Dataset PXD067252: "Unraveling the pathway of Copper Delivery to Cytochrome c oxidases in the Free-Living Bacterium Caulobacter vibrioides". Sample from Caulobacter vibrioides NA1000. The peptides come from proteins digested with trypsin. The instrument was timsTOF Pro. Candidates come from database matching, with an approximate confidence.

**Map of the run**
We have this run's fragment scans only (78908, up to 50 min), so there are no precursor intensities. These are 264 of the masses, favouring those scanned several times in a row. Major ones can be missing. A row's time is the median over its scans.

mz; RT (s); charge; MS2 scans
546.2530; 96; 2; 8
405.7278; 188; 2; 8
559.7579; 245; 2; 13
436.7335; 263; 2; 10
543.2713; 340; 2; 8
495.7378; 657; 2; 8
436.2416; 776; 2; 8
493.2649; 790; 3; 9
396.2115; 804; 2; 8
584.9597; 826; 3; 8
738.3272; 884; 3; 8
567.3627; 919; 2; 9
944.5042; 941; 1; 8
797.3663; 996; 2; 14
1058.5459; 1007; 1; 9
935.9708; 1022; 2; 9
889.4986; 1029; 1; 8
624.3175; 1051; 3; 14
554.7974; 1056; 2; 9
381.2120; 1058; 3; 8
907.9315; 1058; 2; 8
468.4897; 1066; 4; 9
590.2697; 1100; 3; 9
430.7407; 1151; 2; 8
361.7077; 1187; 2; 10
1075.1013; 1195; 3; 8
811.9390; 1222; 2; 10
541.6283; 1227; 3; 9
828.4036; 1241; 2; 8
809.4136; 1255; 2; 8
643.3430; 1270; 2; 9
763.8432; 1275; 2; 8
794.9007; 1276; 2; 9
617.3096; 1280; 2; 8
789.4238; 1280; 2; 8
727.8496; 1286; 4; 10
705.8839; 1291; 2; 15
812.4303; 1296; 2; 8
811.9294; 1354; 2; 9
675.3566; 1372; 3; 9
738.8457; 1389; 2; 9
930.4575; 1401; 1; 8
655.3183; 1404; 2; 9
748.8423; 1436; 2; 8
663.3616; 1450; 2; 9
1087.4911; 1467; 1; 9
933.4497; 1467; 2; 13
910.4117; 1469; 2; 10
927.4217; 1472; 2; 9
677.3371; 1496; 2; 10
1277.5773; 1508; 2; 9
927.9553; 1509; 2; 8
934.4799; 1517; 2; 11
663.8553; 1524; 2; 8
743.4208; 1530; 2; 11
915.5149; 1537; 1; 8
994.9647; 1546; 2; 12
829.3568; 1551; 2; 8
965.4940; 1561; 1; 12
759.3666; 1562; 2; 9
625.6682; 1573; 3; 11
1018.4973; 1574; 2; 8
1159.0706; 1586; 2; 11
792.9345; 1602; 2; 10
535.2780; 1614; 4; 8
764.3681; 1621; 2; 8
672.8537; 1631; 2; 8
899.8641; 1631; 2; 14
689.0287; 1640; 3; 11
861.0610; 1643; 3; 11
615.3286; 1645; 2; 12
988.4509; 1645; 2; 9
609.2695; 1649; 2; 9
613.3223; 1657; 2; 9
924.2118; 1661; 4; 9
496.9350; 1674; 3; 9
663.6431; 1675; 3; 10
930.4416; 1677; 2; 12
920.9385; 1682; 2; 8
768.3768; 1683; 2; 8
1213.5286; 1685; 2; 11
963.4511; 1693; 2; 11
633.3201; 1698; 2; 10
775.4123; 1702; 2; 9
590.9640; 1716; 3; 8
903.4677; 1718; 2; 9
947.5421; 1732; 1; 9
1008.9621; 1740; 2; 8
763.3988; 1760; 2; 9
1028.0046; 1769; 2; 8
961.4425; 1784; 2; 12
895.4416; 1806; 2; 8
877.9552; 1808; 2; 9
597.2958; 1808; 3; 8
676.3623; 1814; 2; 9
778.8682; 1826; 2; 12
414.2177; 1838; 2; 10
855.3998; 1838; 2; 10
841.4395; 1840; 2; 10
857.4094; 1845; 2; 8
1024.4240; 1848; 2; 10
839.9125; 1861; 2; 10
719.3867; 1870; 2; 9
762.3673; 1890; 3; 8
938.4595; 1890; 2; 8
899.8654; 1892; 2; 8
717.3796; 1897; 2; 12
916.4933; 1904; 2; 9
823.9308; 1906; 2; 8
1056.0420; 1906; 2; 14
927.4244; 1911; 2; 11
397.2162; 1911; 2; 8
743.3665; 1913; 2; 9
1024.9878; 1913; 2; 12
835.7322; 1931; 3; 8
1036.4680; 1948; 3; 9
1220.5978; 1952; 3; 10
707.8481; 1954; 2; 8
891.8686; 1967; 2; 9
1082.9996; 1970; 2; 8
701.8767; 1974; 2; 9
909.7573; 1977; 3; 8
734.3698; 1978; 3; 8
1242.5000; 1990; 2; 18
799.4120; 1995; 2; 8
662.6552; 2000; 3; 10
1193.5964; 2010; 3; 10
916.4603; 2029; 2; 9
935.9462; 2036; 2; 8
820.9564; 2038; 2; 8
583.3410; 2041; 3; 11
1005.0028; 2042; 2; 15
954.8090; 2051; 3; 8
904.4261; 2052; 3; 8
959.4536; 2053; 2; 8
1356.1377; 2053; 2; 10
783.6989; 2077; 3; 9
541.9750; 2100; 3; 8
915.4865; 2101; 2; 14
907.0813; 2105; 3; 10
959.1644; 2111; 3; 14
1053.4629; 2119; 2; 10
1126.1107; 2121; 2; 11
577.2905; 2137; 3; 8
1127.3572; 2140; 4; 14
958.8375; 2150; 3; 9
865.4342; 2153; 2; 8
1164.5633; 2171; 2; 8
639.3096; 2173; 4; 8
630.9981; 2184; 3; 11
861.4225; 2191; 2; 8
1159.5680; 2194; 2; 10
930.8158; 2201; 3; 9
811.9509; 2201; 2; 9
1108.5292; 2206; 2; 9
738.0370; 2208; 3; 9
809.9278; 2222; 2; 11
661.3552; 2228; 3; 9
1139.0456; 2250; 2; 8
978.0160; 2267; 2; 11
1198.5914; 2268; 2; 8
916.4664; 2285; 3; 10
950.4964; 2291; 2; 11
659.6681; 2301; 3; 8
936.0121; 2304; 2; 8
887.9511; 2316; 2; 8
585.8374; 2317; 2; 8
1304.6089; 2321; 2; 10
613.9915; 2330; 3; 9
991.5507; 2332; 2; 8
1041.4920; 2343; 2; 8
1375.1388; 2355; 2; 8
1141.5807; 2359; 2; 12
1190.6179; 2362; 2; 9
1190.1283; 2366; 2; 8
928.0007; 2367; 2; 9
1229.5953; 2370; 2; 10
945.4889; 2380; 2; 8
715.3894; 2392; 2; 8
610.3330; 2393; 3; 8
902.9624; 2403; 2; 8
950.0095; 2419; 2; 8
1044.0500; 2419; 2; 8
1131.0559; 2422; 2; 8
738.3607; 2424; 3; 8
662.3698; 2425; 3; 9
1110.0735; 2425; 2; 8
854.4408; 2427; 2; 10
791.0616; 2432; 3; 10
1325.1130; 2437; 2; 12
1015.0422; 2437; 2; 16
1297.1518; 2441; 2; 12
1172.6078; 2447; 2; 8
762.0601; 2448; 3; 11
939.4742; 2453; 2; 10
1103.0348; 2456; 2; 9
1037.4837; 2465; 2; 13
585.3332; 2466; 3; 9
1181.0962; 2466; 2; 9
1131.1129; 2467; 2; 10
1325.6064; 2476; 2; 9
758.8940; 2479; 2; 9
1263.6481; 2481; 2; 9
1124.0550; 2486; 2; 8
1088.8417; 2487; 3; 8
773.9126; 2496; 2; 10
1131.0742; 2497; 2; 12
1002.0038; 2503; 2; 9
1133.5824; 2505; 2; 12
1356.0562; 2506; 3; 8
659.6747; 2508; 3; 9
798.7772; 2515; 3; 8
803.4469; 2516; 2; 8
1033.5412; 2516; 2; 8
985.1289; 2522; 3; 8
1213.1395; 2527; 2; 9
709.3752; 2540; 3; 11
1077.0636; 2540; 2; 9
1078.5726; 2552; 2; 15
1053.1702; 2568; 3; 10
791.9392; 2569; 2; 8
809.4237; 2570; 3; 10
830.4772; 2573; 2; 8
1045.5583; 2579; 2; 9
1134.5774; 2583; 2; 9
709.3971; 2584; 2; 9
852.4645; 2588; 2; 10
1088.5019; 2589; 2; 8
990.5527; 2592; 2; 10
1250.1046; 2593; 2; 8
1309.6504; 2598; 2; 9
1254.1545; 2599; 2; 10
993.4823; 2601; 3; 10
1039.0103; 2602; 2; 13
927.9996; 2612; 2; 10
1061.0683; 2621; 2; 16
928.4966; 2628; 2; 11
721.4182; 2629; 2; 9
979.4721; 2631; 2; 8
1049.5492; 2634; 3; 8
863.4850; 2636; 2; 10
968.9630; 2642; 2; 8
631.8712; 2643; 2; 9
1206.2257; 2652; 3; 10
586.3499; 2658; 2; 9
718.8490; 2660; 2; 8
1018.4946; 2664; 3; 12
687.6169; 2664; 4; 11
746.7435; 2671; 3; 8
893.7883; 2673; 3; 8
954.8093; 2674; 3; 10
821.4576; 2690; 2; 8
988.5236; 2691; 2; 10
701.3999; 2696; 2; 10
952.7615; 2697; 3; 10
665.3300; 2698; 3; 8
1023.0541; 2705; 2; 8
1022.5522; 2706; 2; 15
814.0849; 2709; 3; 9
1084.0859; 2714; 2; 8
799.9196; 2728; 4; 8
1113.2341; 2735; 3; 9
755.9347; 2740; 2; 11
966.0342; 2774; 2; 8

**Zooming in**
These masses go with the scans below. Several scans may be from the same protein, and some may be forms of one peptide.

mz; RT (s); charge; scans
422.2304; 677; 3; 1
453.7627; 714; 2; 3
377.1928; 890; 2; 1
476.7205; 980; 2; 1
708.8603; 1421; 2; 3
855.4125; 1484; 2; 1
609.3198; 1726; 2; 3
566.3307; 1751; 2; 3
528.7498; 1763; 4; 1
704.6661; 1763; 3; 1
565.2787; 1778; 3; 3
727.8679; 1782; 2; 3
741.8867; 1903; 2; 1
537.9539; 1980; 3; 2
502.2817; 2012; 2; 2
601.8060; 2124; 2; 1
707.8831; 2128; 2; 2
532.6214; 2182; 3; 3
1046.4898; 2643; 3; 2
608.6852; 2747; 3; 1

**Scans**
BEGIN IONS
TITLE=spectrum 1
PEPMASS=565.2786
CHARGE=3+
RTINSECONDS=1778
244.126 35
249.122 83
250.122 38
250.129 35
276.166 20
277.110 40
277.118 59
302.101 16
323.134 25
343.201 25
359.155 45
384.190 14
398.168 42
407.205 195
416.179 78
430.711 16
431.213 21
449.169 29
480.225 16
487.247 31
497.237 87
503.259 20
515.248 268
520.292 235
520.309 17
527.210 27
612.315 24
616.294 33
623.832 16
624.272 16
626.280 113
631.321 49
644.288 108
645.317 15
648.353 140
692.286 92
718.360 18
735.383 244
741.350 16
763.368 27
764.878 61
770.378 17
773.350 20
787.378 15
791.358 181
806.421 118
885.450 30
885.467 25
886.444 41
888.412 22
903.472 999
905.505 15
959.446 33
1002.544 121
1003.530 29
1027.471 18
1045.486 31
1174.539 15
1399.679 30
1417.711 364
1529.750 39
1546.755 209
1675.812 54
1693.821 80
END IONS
Top candidate: FEGDDKVPASQLMTR - very high, 99%
What each peak is: a2 (249.12) | y2 (276.17) | b2 (277.12) | int. EGD (302.10) | int. DKV (343.20) | int. DDK (359.16) | int. PASQ (384.19) | y3 (407.21) | int. GDDK (416.18) | b4 (449.17) | b9^2+ (480.23) | y4-NH3 (503.26) | y4 (520.29) | y5-NH3 (631.32) | y5 (648.35) | b6 (692.29) | y6-NH3 (718.36) | y6 (735.38) | a7 (763.37) | y14-H2O^2+ (764.88) | b7-H2O (773.35) | b7 (791.36) | y7 (806.42) | y8-H2O (885.47) | y8-NH3 (886.44) | b8 (888.41) | y8 (903.47) | b9 (959.45) | y9 (1002.54) | b11 (1174.54) | y13 (1417.71) | y14 (1546.76) | precursor (1693.82)

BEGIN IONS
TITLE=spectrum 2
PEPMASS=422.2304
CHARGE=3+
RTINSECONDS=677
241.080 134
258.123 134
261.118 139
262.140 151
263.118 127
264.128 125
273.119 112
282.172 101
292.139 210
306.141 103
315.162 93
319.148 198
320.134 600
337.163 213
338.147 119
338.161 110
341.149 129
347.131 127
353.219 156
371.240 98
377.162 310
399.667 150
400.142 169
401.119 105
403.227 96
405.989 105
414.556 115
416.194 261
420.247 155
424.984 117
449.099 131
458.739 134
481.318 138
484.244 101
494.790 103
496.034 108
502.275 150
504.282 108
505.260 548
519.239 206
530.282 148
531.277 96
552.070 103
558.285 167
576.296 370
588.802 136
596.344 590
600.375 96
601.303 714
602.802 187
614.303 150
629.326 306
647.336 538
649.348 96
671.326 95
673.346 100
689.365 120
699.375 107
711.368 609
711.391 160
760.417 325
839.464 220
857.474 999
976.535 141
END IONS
Top candidate: AQAHPLAAKDDK - high, 90%
What each peak is: y2 (262.14) | y6-H2O^2+ (315.16) | int. QAH (337.16) | int. PLAA (353.22) | y3 (377.16) | b10^2+ (502.28) | b5 (505.26) | y5-H2O (558.29) | y5 (576.30) | y11-NH3^2+ (588.80) | int. PLAAKD (596.34) | b6-NH3 (601.30) | y6-H2O (629.33) | y6 (647.34) | b7 (689.37) | b8 (760.42) | y8-H2O (839.46) | y8 (857.47) | y9-H2O (976.54)

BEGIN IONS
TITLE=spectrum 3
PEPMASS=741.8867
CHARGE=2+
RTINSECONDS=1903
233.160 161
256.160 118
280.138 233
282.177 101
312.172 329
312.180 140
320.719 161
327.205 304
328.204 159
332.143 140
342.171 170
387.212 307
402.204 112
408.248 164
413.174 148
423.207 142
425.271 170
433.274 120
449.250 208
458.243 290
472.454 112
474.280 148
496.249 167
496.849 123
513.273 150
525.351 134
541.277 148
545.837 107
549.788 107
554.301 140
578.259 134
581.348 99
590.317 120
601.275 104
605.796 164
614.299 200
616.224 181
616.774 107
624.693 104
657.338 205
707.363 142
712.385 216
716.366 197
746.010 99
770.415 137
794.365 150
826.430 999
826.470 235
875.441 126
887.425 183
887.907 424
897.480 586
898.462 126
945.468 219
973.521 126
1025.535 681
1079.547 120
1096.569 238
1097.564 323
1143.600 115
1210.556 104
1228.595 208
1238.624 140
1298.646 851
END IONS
Top candidate: AIAMAQAGGMGVLHR - very high, 99%
What each peak is: y2 (312.18) | b4 (387.21) | b5 (458.24) | y10^2+ (513.27) | y5 (581.35) | y12-NH3^2+ (605.80) | y12^2+ (614.30) | b7 (657.34) | y6 (712.39) | y8 (826.43) | y9 (897.48) | y10 (1025.54) | y11-NH3 (1079.55) | y11 (1096.57) | y11 13C (1097.56) | y13 (1298.65)

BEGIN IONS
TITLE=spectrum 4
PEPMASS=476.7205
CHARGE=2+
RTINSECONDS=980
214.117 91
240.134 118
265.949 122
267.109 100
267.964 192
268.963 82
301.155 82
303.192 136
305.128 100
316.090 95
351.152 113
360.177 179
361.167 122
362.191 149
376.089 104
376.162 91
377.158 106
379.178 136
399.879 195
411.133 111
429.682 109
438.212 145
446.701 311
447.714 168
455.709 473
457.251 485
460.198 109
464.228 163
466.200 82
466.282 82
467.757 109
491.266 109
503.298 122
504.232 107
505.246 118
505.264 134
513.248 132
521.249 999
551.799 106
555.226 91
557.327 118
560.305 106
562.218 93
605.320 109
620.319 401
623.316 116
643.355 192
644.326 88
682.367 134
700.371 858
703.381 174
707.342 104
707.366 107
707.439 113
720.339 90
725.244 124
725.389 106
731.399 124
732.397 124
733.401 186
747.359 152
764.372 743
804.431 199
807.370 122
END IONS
Top candidate: GMGSVGAM[+15.9949]AR - very high, 99%
What each peak is: y3-NH3 (376.16) | y5-CH4SO (457.25) | y4 (464.23) | y5 (521.25) | y6 (620.32) | y7-CH4SO (643.36) | y8-CH4SO (700.37) | y8 (764.37)

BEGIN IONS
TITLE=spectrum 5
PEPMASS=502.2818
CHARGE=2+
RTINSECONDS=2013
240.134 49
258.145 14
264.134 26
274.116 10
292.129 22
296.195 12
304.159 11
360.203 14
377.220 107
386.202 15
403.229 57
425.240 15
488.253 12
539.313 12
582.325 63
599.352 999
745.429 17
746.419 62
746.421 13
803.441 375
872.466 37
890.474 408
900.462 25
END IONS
Top candidate: ISGFPVVER - very high, 99%
What each peak is: b3-H2O (240.13) | b3 (258.15) | int. SGF-H2O (274.12) | int. SGF (292.13) | int. PVV (296.20) | y2 (304.16) | y3-NH3 (386.20) | y3 (403.23) | int. PVVE (425.24) | y5-NH3 (582.33) | y5 (599.35) | y6 (746.42) | y7 (803.44) | y8-H2O (872.47) | y8 (890.47)

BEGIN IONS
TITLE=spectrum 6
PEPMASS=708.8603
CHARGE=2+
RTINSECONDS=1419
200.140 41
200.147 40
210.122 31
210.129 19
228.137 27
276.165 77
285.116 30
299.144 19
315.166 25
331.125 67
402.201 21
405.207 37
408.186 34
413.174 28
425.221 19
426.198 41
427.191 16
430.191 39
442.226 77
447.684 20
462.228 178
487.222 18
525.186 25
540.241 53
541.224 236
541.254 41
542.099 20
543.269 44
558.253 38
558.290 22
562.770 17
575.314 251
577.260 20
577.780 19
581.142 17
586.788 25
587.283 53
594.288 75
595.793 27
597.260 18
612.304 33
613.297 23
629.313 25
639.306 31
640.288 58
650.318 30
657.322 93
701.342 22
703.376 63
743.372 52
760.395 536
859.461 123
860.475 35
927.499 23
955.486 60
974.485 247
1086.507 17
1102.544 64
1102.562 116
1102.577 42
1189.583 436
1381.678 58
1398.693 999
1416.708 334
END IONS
Top candidate: QVSQDVGQLGETR - very high, 99%
What each peak is: a2 (200.14) | b2-H2O (210.12) | b2 (228.14) | y2 (276.17) | b3 (315.17) | int. SQD (331.13) | y3 (405.21) | b4-H2O (425.22) | b4-NH3 (426.20) | int. VSQD (430.19) | y4 (462.23) | b5-H2O (540.24) | b5-NH3 (541.22) | y10-NH3^2+ (543.27) | b5 (558.25) | y5-NH3 (558.29) | y5 (575.31) | y11-NH3^2+ (586.79) | b6-H2O (639.31) | b6-NH3 (640.29) | b6 (657.32) | y6 (703.38) | y7-NH3 (743.37) | y7 (760.40) | y8 (859.46) | b9 (955.49) | y9 (974.49) | y10 (1102.54) | y11 (1189.58) | precursor (1416.71)

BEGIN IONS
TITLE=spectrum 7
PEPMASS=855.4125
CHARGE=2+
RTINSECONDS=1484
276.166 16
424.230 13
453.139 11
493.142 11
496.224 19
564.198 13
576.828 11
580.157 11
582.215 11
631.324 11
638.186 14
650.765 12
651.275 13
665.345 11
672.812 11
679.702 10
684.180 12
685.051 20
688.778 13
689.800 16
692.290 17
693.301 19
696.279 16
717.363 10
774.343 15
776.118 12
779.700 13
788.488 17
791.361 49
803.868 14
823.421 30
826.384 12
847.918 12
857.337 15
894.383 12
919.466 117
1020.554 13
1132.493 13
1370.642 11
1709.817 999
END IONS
Relative to scan 1, this peptide measures about 16.00 Da heavier. Shared peaks include that scan's b6, b7 and y2. Moved by the same mass: that scan's y8 to 919.47.
Top candidate: FEGDDKVPASQLM[+15.9949]TR - high, 90%
What each peak is: y2 (276.17) | b5 (564.20) | y11^2+ (631.32) | b6 (692.29) | y13^2+ (717.36) | b7-NH3 (774.34) | b7 (791.36) | y8 (919.47) | precursor (1709.82)

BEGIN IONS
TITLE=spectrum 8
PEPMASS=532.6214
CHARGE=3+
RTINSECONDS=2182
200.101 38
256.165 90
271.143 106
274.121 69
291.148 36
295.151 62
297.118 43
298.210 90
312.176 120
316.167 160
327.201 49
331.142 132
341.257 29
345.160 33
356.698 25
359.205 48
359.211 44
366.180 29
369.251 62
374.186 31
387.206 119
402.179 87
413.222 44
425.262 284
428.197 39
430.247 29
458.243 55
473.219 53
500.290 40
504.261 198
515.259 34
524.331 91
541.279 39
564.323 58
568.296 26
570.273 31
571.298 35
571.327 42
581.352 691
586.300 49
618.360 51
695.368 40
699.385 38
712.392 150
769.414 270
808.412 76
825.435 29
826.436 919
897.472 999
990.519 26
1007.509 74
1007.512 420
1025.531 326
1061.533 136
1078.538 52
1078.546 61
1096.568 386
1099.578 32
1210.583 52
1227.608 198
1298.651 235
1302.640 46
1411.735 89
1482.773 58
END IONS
Relative to scan 3, the neutral mass is about 113.08 Da heavier. The peaks in common include scan 3's y2, y5, y6, y8, y9, y10, y11 and y13. Shifted by that mass: that scan's b4 to 500.29 (b5 here), b5 to 571.33 (b6 here).
Top candidate: LAIAMAQAGGMGVLHR - very high, 99%
What each peak is: int. AQ (200.10) | int. AIA (256.17) | int. AMA (274.12) | y2-NH3 (295.15) | b3 (298.21) | y2 (312.18) | int. IAM (316.17) | int. MAQ (331.14) | a4 (341.26) | int. GMGV (345.16) | y6^2+ (356.70) | b4 (369.25) | int. AIAM (387.21) | int. AMAQ (402.18) | y3 (425.26) | b5 (500.29) | y4 (524.33) | y5-NH3 (564.32) | b6 (571.33) | y5 (581.35) | y6-NH3 (695.37) | b7 (699.39) | y6 (712.39) | y7 (769.41) | y8 (826.44) | y9 (897.47) | y10 (1025.53) | y11 (1096.57) | y12-NH3 (1210.58) | y12 (1227.61) | y13 (1298.65) | y14 (1411.74) | y15 (1482.77)

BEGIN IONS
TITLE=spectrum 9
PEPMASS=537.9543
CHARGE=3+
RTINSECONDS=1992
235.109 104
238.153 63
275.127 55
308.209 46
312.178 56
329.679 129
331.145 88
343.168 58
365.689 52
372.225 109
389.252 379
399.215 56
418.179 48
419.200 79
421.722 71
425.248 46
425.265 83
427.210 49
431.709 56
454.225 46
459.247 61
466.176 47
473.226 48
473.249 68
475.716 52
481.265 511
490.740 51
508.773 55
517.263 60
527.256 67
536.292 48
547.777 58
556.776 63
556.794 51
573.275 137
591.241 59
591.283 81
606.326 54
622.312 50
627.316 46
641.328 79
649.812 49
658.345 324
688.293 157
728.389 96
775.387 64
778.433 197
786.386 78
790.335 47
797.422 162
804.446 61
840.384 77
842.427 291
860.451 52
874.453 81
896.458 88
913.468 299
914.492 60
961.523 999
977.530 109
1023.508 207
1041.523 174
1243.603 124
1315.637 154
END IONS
Against scan 8, this peptide measures about 16.00 Da heavier. Shared peaks include scan 8's y2 and y3. Shifted by that mass: scan 8's y6 to 728.39, y8 to 842.43, y9 to 913.47, y10 to 1041.52, y12 to 1243.60.
Top candidate: LAIAMAQAGGM[+15.9949]GVLHR - very high, 99%
What each peak is: y2 (312.18) | y8^2+ (421.72) | y3 (425.27) | y11^2+ (556.79) | y12^2+ (622.31) | y6 (728.39) | y8-CH4SO (778.43) | y8 (842.43) | y9-NH3 (896.46) | y9 (913.47) | y10-CH4SO (977.53) | y10 (1041.52) | y12 (1243.60)

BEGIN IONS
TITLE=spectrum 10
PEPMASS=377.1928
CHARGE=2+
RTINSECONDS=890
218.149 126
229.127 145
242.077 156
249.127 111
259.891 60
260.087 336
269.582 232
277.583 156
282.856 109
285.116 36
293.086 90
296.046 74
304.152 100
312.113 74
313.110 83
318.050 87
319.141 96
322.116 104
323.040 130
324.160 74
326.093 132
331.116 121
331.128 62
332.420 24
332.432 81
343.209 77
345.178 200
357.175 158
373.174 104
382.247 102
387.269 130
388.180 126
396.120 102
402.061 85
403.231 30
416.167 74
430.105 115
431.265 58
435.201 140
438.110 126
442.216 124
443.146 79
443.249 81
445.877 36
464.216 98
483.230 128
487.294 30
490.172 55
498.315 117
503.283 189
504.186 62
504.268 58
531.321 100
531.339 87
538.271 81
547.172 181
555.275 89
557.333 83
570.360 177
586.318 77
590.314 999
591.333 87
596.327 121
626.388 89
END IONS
Top candidate: YSGDLAK - high, 90%
What each peak is: y2 (218.15) | y5 (503.28) | y6 (590.31)

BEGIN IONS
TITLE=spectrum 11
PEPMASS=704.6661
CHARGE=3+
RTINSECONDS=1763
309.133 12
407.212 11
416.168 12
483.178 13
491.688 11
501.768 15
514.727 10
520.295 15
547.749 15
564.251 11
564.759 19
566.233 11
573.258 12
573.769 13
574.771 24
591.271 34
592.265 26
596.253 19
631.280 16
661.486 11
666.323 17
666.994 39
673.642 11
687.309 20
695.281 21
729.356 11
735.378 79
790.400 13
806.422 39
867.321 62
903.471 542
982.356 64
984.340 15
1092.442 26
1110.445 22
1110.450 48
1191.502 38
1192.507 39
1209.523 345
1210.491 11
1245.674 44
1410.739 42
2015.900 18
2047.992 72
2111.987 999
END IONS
Relative to scan 1, the neutral mass is about 418.16 Da heavier. Recurring here: scan 1's y3, y4, y6, y7 and y8. Shifted by that mass: that scan's b2 to 695.28 (b5 here), b4 to 867.32 (b7 here), b6 to 1110.45 (b9 here), b7 to 1209.52 (b10 here).
Top candidate: DM[+15.9949]RFEGDDKVPASQLMTR - very high, 99%
What each peak is: y3 (407.21) | b8-NH3^2+ (483.18) | b8^2+ (491.69) | y9^2+ (501.77) | y4 (520.30) | b4 (566.23) | b10-H2O^2+ (596.25) | b5-CH4SO (631.28) | y17^3+ (666.32) | b5 (695.28) | y6 (735.38) | y7 (806.42) | b7 (867.32) | y8 (903.47) | b8 (982.36) | b9-H2O (1092.44) | b9 (1110.45) | b10-H2O (1191.50) | b10-NH3 (1192.51) | b10 (1209.52) | y11 (1245.67) | precursor (2111.99)

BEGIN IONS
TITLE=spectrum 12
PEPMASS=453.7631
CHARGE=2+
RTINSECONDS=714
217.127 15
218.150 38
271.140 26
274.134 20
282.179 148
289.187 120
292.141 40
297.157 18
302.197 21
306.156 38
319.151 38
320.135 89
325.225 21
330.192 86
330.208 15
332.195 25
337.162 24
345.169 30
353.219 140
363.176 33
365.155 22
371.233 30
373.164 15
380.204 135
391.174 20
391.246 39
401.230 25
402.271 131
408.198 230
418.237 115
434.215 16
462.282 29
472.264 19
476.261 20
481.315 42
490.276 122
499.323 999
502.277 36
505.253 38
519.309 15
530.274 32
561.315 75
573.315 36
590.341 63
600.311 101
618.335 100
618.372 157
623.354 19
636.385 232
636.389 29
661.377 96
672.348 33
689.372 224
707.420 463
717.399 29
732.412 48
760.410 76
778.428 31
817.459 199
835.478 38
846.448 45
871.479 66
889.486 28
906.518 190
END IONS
Compared with scan 2, this peptide measures about 358.16 Da lighter. Recurring here: scan 2's b5, b7 and b8. Shifted by that mass: scan 2's y6 to 289.19 (y3 here), y8 to 499.32 (y5 here).
Top candidate: AQAHPLAAK - very high, 99%
What each peak is: y2 (218.15) | b3 (271.14) | int. PLA (282.18) | y3 (289.19) | int. AHP (306.16) | int. QAH (337.16) | int. PLAA (353.22) | a4 (380.20) | b4-NH3 (391.17) | y4 (402.27) | b4 (408.20) | int. QAHP (434.22) | y5 (499.32) | b5 (505.25) | a6 (590.34) | b6 (618.34) | y6 (636.39) | a7 (661.38) | b7-NH3 (672.35) | b7 (689.37) | y7 (707.42) | a8 (732.41) | b8 (760.41) | y8 (835.48) | precursor (906.52)

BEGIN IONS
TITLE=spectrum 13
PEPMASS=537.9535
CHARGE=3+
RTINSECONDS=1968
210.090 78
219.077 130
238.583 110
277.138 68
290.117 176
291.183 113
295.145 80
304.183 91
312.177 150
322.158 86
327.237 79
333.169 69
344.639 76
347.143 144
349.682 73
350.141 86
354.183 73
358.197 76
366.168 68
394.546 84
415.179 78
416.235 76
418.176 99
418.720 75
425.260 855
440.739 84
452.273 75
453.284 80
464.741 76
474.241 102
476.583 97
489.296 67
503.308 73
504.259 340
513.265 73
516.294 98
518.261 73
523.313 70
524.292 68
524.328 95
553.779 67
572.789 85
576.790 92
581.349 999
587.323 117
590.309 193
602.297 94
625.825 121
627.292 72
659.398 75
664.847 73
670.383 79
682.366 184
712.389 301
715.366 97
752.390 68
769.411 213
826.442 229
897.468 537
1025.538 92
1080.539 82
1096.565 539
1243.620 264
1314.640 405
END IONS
Same precursor as scan 9 and at about the same time. A modification may sit on another residue here, which would move the fragments between the two sites. Recurring here: that scan's y2, y3 and y12.
Top candidate: LAIAM[+15.9949]AQAGGMGVLHR - very high, 99%
What each peak is: int. AM[+15.9949]A (290.12) | y5^2+ (291.18) | y2 (312.18) | int. AM[+15.9949]AQ (418.18) | y3 (425.26) | y10^2+ (513.27) | b5 (516.29) | y4 (524.33) | y5 (581.35) | b6 (587.32) | y6 (712.39) | y7-NH3 (752.39) | y7 (769.41) | y8 (826.44) | y9 (897.47) | y10 (1025.54) | y11 (1096.57) | y12 (1243.62) | y13 (1314.64)

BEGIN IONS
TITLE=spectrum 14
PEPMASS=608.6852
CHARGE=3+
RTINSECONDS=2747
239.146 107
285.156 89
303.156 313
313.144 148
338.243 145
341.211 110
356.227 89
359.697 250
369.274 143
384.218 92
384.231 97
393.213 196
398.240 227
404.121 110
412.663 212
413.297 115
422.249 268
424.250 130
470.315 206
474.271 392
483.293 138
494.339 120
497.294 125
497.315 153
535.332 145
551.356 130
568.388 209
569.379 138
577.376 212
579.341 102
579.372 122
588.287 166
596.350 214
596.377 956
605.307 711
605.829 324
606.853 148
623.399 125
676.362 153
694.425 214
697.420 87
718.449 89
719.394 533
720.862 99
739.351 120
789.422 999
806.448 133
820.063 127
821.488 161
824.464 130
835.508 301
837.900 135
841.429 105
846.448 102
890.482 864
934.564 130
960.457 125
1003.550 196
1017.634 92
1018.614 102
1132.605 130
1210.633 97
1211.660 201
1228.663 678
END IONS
Top candidate: IVAGVGVPQLTAIMEAVR - very high, 99%
What each peak is: int. AGVG (285.16) | y5^2+ (303.16) | y6^2+ (359.70) | y4 (474.27) | b6 (497.32) | y5-NH3 (588.29) | b7 (596.38) | y5 (605.31) | y11-H2O^2+ (605.83) | y7 (789.42) | y16^2+ (806.45) | b9 (821.49) | y8 (890.48) | b10 (934.56) | y9 (1003.55) | y11-NH3 (1211.66) | y11 (1228.66)

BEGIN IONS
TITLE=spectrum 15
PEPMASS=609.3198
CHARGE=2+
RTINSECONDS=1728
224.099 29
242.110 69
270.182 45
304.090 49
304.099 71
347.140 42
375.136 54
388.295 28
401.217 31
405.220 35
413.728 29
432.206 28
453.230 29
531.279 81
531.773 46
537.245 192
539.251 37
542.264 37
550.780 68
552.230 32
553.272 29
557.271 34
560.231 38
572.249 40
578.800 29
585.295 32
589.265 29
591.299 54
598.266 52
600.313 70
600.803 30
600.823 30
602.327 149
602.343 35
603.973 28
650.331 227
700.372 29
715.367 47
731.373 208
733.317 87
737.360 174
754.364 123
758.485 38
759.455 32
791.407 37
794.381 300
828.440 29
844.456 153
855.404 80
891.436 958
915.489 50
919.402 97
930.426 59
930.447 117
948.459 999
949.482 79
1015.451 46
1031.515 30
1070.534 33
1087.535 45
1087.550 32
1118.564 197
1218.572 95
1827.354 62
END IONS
Top candidate: VGIGPGSIC[+57.0215]TTR - very high, 99%
What each peak is: b3 (270.18) | y10^2+ (531.28) | y4 (537.25) | y11-H2O^2+ (550.78) | precursor-H2O^2+ (600.31) | precursor-NH3^2+ (600.80) | y5 (650.33) | y6 (737.36) | y7 (794.38) | y8 (891.44) | y9-H2O (930.45) | y9 (948.46) | y11 (1118.56)

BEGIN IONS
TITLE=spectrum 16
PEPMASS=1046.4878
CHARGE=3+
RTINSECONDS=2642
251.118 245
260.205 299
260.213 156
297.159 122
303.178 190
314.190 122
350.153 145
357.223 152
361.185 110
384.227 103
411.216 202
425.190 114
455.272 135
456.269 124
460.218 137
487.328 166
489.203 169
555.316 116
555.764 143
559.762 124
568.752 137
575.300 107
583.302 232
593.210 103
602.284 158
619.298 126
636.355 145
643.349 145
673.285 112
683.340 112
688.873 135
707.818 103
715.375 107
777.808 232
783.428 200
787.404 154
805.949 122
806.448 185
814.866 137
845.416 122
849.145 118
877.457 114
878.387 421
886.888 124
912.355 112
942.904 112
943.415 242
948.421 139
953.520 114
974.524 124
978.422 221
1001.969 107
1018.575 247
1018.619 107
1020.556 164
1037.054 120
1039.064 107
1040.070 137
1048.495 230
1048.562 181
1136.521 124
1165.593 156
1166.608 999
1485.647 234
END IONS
Top candidate: AIAAGASTAMMGSM[+15.9949]FAGTEEAPGEVFLYQGR - low, 40%; else AIAAGASTAMM[+15.9949]GSMFAGTEEAPGEVFLYQGR - very low, 35%; else AIAAGASTAM[+15.9949]MGSMFAGTEEAPGEVFLYQGR - very low, 10%
The peaks do not settle the modification site.
What each peak is under the best match: b5 (384.23) | y10^2+ (583.30) | y5 (636.36) | b8 (643.35) | y12^2+ (683.34) | y6 (783.43) | b10 (845.42) | y10 (1165.59) | b16 (1485.65)

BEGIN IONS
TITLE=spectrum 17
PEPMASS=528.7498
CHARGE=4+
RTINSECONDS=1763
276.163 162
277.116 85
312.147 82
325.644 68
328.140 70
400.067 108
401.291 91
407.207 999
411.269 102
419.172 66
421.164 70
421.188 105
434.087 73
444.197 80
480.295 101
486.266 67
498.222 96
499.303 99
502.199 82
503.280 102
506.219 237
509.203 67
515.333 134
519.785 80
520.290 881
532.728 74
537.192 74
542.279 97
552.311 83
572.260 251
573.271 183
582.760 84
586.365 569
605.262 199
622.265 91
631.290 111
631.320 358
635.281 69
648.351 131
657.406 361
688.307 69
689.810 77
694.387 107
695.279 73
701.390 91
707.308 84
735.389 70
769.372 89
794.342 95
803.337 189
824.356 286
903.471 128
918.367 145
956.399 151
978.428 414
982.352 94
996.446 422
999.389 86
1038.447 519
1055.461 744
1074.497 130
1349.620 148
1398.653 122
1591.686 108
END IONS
The same neutral mass as scan 11, at another charge and at about the same time. Recurring here: that scan's b5, b8, y3, y4, y6 and y8.
Top candidate: DM[+15.9949]RFEGDDKVPASQLMTR - very high, 99%
What each peak is: y2 (276.16) | y3 (407.21) | b3 (419.17) | y4 (520.29) | b10^2+ (605.26) | y5-NH3 (631.32) | y5 (648.35) | b6-CH4SO (688.31) | b5 (695.28) | y6 (735.39) | y8 (903.47) | b8 (982.35)

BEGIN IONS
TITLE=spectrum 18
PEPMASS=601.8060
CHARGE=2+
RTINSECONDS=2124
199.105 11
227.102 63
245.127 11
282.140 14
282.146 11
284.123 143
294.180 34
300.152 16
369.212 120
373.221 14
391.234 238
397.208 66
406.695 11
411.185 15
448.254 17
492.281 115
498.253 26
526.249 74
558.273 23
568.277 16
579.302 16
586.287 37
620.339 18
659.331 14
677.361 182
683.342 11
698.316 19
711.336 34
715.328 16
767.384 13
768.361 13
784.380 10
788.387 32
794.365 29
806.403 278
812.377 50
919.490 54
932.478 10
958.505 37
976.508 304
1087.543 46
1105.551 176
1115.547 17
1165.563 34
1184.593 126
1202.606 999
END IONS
Top candidate: PEGIEGQTPFK - very high, 99%
What each peak is: a2 (199.11) | b2 (227.10) | int. PF (245.13) | b3 (284.12) | y2 (294.18) | a4 (369.21) | y3-H2O (373.22) | y3 (391.23) | b4 (397.21) | y4 (492.28) | a5 (498.25) | b5 (526.25) | y5 (620.34) | y6 (677.36) | b7 (711.34) | a8 (784.38) | y7-H2O (788.39) | b8-H2O (794.37) | y7 (806.40) | b8 (812.38) | y8 (919.49) | y9-H2O (958.51) | y9 (976.51) | y10-H2O (1087.54) | y10 (1105.55) | precursor (1202.61)

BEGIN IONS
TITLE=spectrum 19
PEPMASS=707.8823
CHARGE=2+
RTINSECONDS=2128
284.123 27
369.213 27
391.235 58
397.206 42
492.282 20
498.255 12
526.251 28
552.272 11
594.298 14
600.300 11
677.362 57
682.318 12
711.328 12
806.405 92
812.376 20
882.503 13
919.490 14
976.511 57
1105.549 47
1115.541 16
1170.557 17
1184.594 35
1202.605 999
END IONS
Compared with scan 18, this peptide measures about 212.15 Da heavier. Shared peaks include that scan's y3, y4, y6, y7, y8, y9 and y10.
Top candidate: LVPEGIEGQTPFK - very high, 99%
What each peak is: int. PEG (284.12) | y3 (391.24) | int. PEGI (397.21) | y4 (492.28) | int. PEGIE (526.25) | y6 (677.36) | y7 (806.41) | y8 (919.49) | y9 (976.51) | y10 (1105.55) | y11-H2O (1184.59) | y11 (1202.61)

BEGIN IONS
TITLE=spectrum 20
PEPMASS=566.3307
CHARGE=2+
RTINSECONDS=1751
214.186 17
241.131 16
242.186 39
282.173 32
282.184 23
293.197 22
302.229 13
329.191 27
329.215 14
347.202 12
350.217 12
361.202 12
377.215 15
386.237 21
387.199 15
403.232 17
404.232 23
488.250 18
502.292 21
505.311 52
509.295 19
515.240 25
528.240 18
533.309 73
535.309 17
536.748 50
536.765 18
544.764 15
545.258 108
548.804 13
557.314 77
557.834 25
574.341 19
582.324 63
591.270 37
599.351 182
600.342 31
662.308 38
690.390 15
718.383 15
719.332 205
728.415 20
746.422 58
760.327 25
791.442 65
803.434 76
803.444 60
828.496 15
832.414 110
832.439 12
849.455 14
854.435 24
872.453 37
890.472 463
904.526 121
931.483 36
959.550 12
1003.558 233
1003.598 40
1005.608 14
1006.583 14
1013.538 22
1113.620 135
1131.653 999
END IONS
Compared with scan 5, this peptide measures about 128.10 Da heavier. The peaks in common include that scan's y3, y5, y6, y7 and y8. Moved by the same mass: scan 5's b3 to 386.24 (b4 here).
Top candidate: KISGFPVVER - very high, 99%
What each peak is: b2 (242.19) | b3 (329.22) | b4 (386.24) | y3 (403.23) | y4 (502.29) | a5 (505.31) | b5 (533.31) | precursor-H2O^2+ (557.31) | y5-NH3 (582.32) | y5 (599.35) | y6-H2O (728.42) | y6 (746.42) | y7 (803.44) | b8 (828.50) | y8-H2O (872.45) | y8 (890.47) | y9 (1003.56) | precursor (1131.65)
Looks chimeric with: ISVLGAEDATR, charge 2, m/z 566.30; its peaks: y3 (347.20) | y5 (591.27) | y6 (662.31) | y7 (719.33) | y8 (832.41) | y9 (931.48)

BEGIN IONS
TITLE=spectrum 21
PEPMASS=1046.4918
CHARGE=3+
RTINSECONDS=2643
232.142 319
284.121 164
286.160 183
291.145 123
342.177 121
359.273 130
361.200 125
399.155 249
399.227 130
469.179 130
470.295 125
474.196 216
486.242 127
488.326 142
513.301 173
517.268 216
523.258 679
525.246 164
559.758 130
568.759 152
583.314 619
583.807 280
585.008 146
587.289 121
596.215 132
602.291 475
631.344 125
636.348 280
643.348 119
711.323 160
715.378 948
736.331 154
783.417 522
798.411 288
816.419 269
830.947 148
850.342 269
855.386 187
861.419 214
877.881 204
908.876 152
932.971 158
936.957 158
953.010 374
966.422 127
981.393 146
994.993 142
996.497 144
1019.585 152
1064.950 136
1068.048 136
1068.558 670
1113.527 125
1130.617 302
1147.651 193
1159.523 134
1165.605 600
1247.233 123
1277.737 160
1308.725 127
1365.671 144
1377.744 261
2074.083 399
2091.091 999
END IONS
Top candidate: AIAAGASTAM[+15.9949]MGSMFAGTEEAPGEVFLYQGR - high, 85%; else something unlisted - very low, 15%
What each peak is: y2 (232.14) | y4 (523.26) | y10^2+ (583.31) | y5 (636.35) | b8 (643.35) | y6 (783.42) | b10 (861.42) | y9 (1068.56) | y10 (1165.61) | y12 (1365.67)

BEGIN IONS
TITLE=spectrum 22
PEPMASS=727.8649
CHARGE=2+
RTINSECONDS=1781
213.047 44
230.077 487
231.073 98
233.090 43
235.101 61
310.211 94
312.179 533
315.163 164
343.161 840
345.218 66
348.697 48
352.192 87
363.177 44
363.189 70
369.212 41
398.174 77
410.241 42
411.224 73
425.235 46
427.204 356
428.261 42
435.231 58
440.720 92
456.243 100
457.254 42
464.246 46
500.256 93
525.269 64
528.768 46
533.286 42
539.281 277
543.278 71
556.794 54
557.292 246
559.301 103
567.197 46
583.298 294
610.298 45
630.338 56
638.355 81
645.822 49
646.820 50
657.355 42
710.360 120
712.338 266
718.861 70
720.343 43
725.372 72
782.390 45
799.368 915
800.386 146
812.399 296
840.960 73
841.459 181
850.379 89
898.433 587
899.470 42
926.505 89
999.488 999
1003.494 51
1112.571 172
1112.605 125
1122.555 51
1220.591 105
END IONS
Top candidate: DNLITVSEGVDHR - very high, 99%
What each peak is: b2-NH3 (213.05) | b2 (230.08) | y2 (312.18) | a3 (315.16) | b3 (343.16) | y3 (427.20) | y8-H2O^2+ (440.72) | b4 (456.24) | b5-H2O (539.28) | y10^2+ (556.79) | b5 (557.29) | y5 (583.30) | b6-H2O (638.36) | y6 (712.34) | precursor-H2O^2+ (718.86) | b7-H2O (725.37) | y7 (799.37) | y8 (898.43) | y9 (999.49) | y10 (1112.57)

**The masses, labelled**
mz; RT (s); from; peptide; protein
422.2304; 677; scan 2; AQAHPLAAKDDK; guaB
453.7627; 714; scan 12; AQAHPLAAK; guaB
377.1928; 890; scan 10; YSGDLAK; guaB
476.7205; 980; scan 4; GMGSVGAM[+15.9949]AR; guaB
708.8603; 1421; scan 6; QVSQDVGQLGETR; zapA
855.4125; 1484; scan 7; FEGDDKVPASQLM[+15.9949]TR; guaB
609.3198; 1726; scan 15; VGIGPGSIC[+57.0215]TTR; guaB
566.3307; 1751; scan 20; KISGFPVVER; guaB
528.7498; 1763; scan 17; DM[+15.9949]RFEGDDKVPASQLMTR; guaB
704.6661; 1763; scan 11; DM[+15.9949]RFEGDDKVPASQLMTR; guaB
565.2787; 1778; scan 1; FEGDDKVPASQLMTR; guaB
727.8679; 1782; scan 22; DNLITVSEGVDHR; guaB
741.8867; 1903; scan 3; AIAMAQAGGMGVLHR; guaB
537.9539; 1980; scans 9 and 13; LAIAM[+15.9949]AQAGGMGVLHR; guaB
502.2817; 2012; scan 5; ISGFPVVER; guaB
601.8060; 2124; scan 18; PEGIEGQTPFK; guaB
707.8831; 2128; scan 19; LVPEGIEGQTPFK; guaB
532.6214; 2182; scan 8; LAIAMAQAGGMGVLHR; guaB
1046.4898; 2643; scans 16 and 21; AIAAGASTAM[+15.9949]MGSMFAGTEEAPGEVFLYQGR; guaB
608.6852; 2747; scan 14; IVAGVGVPQLTAIMEAVR; guaB

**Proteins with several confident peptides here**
- Scans 1, 2, 3, 4, 5, 7, 8, 9, 10, 11, 12, 13, 14, 15, 16, 17, 18, 19, 20, 21 and 22: 16 peptides of Inosine-5'-monophosphate dehydrogenase (guaB, A0A0H3C768). These scans cover residues 55-70, 115-124, 137-167, 202-213, 295-324, 341-378, 385-394 and 411-423 of its 487 residues.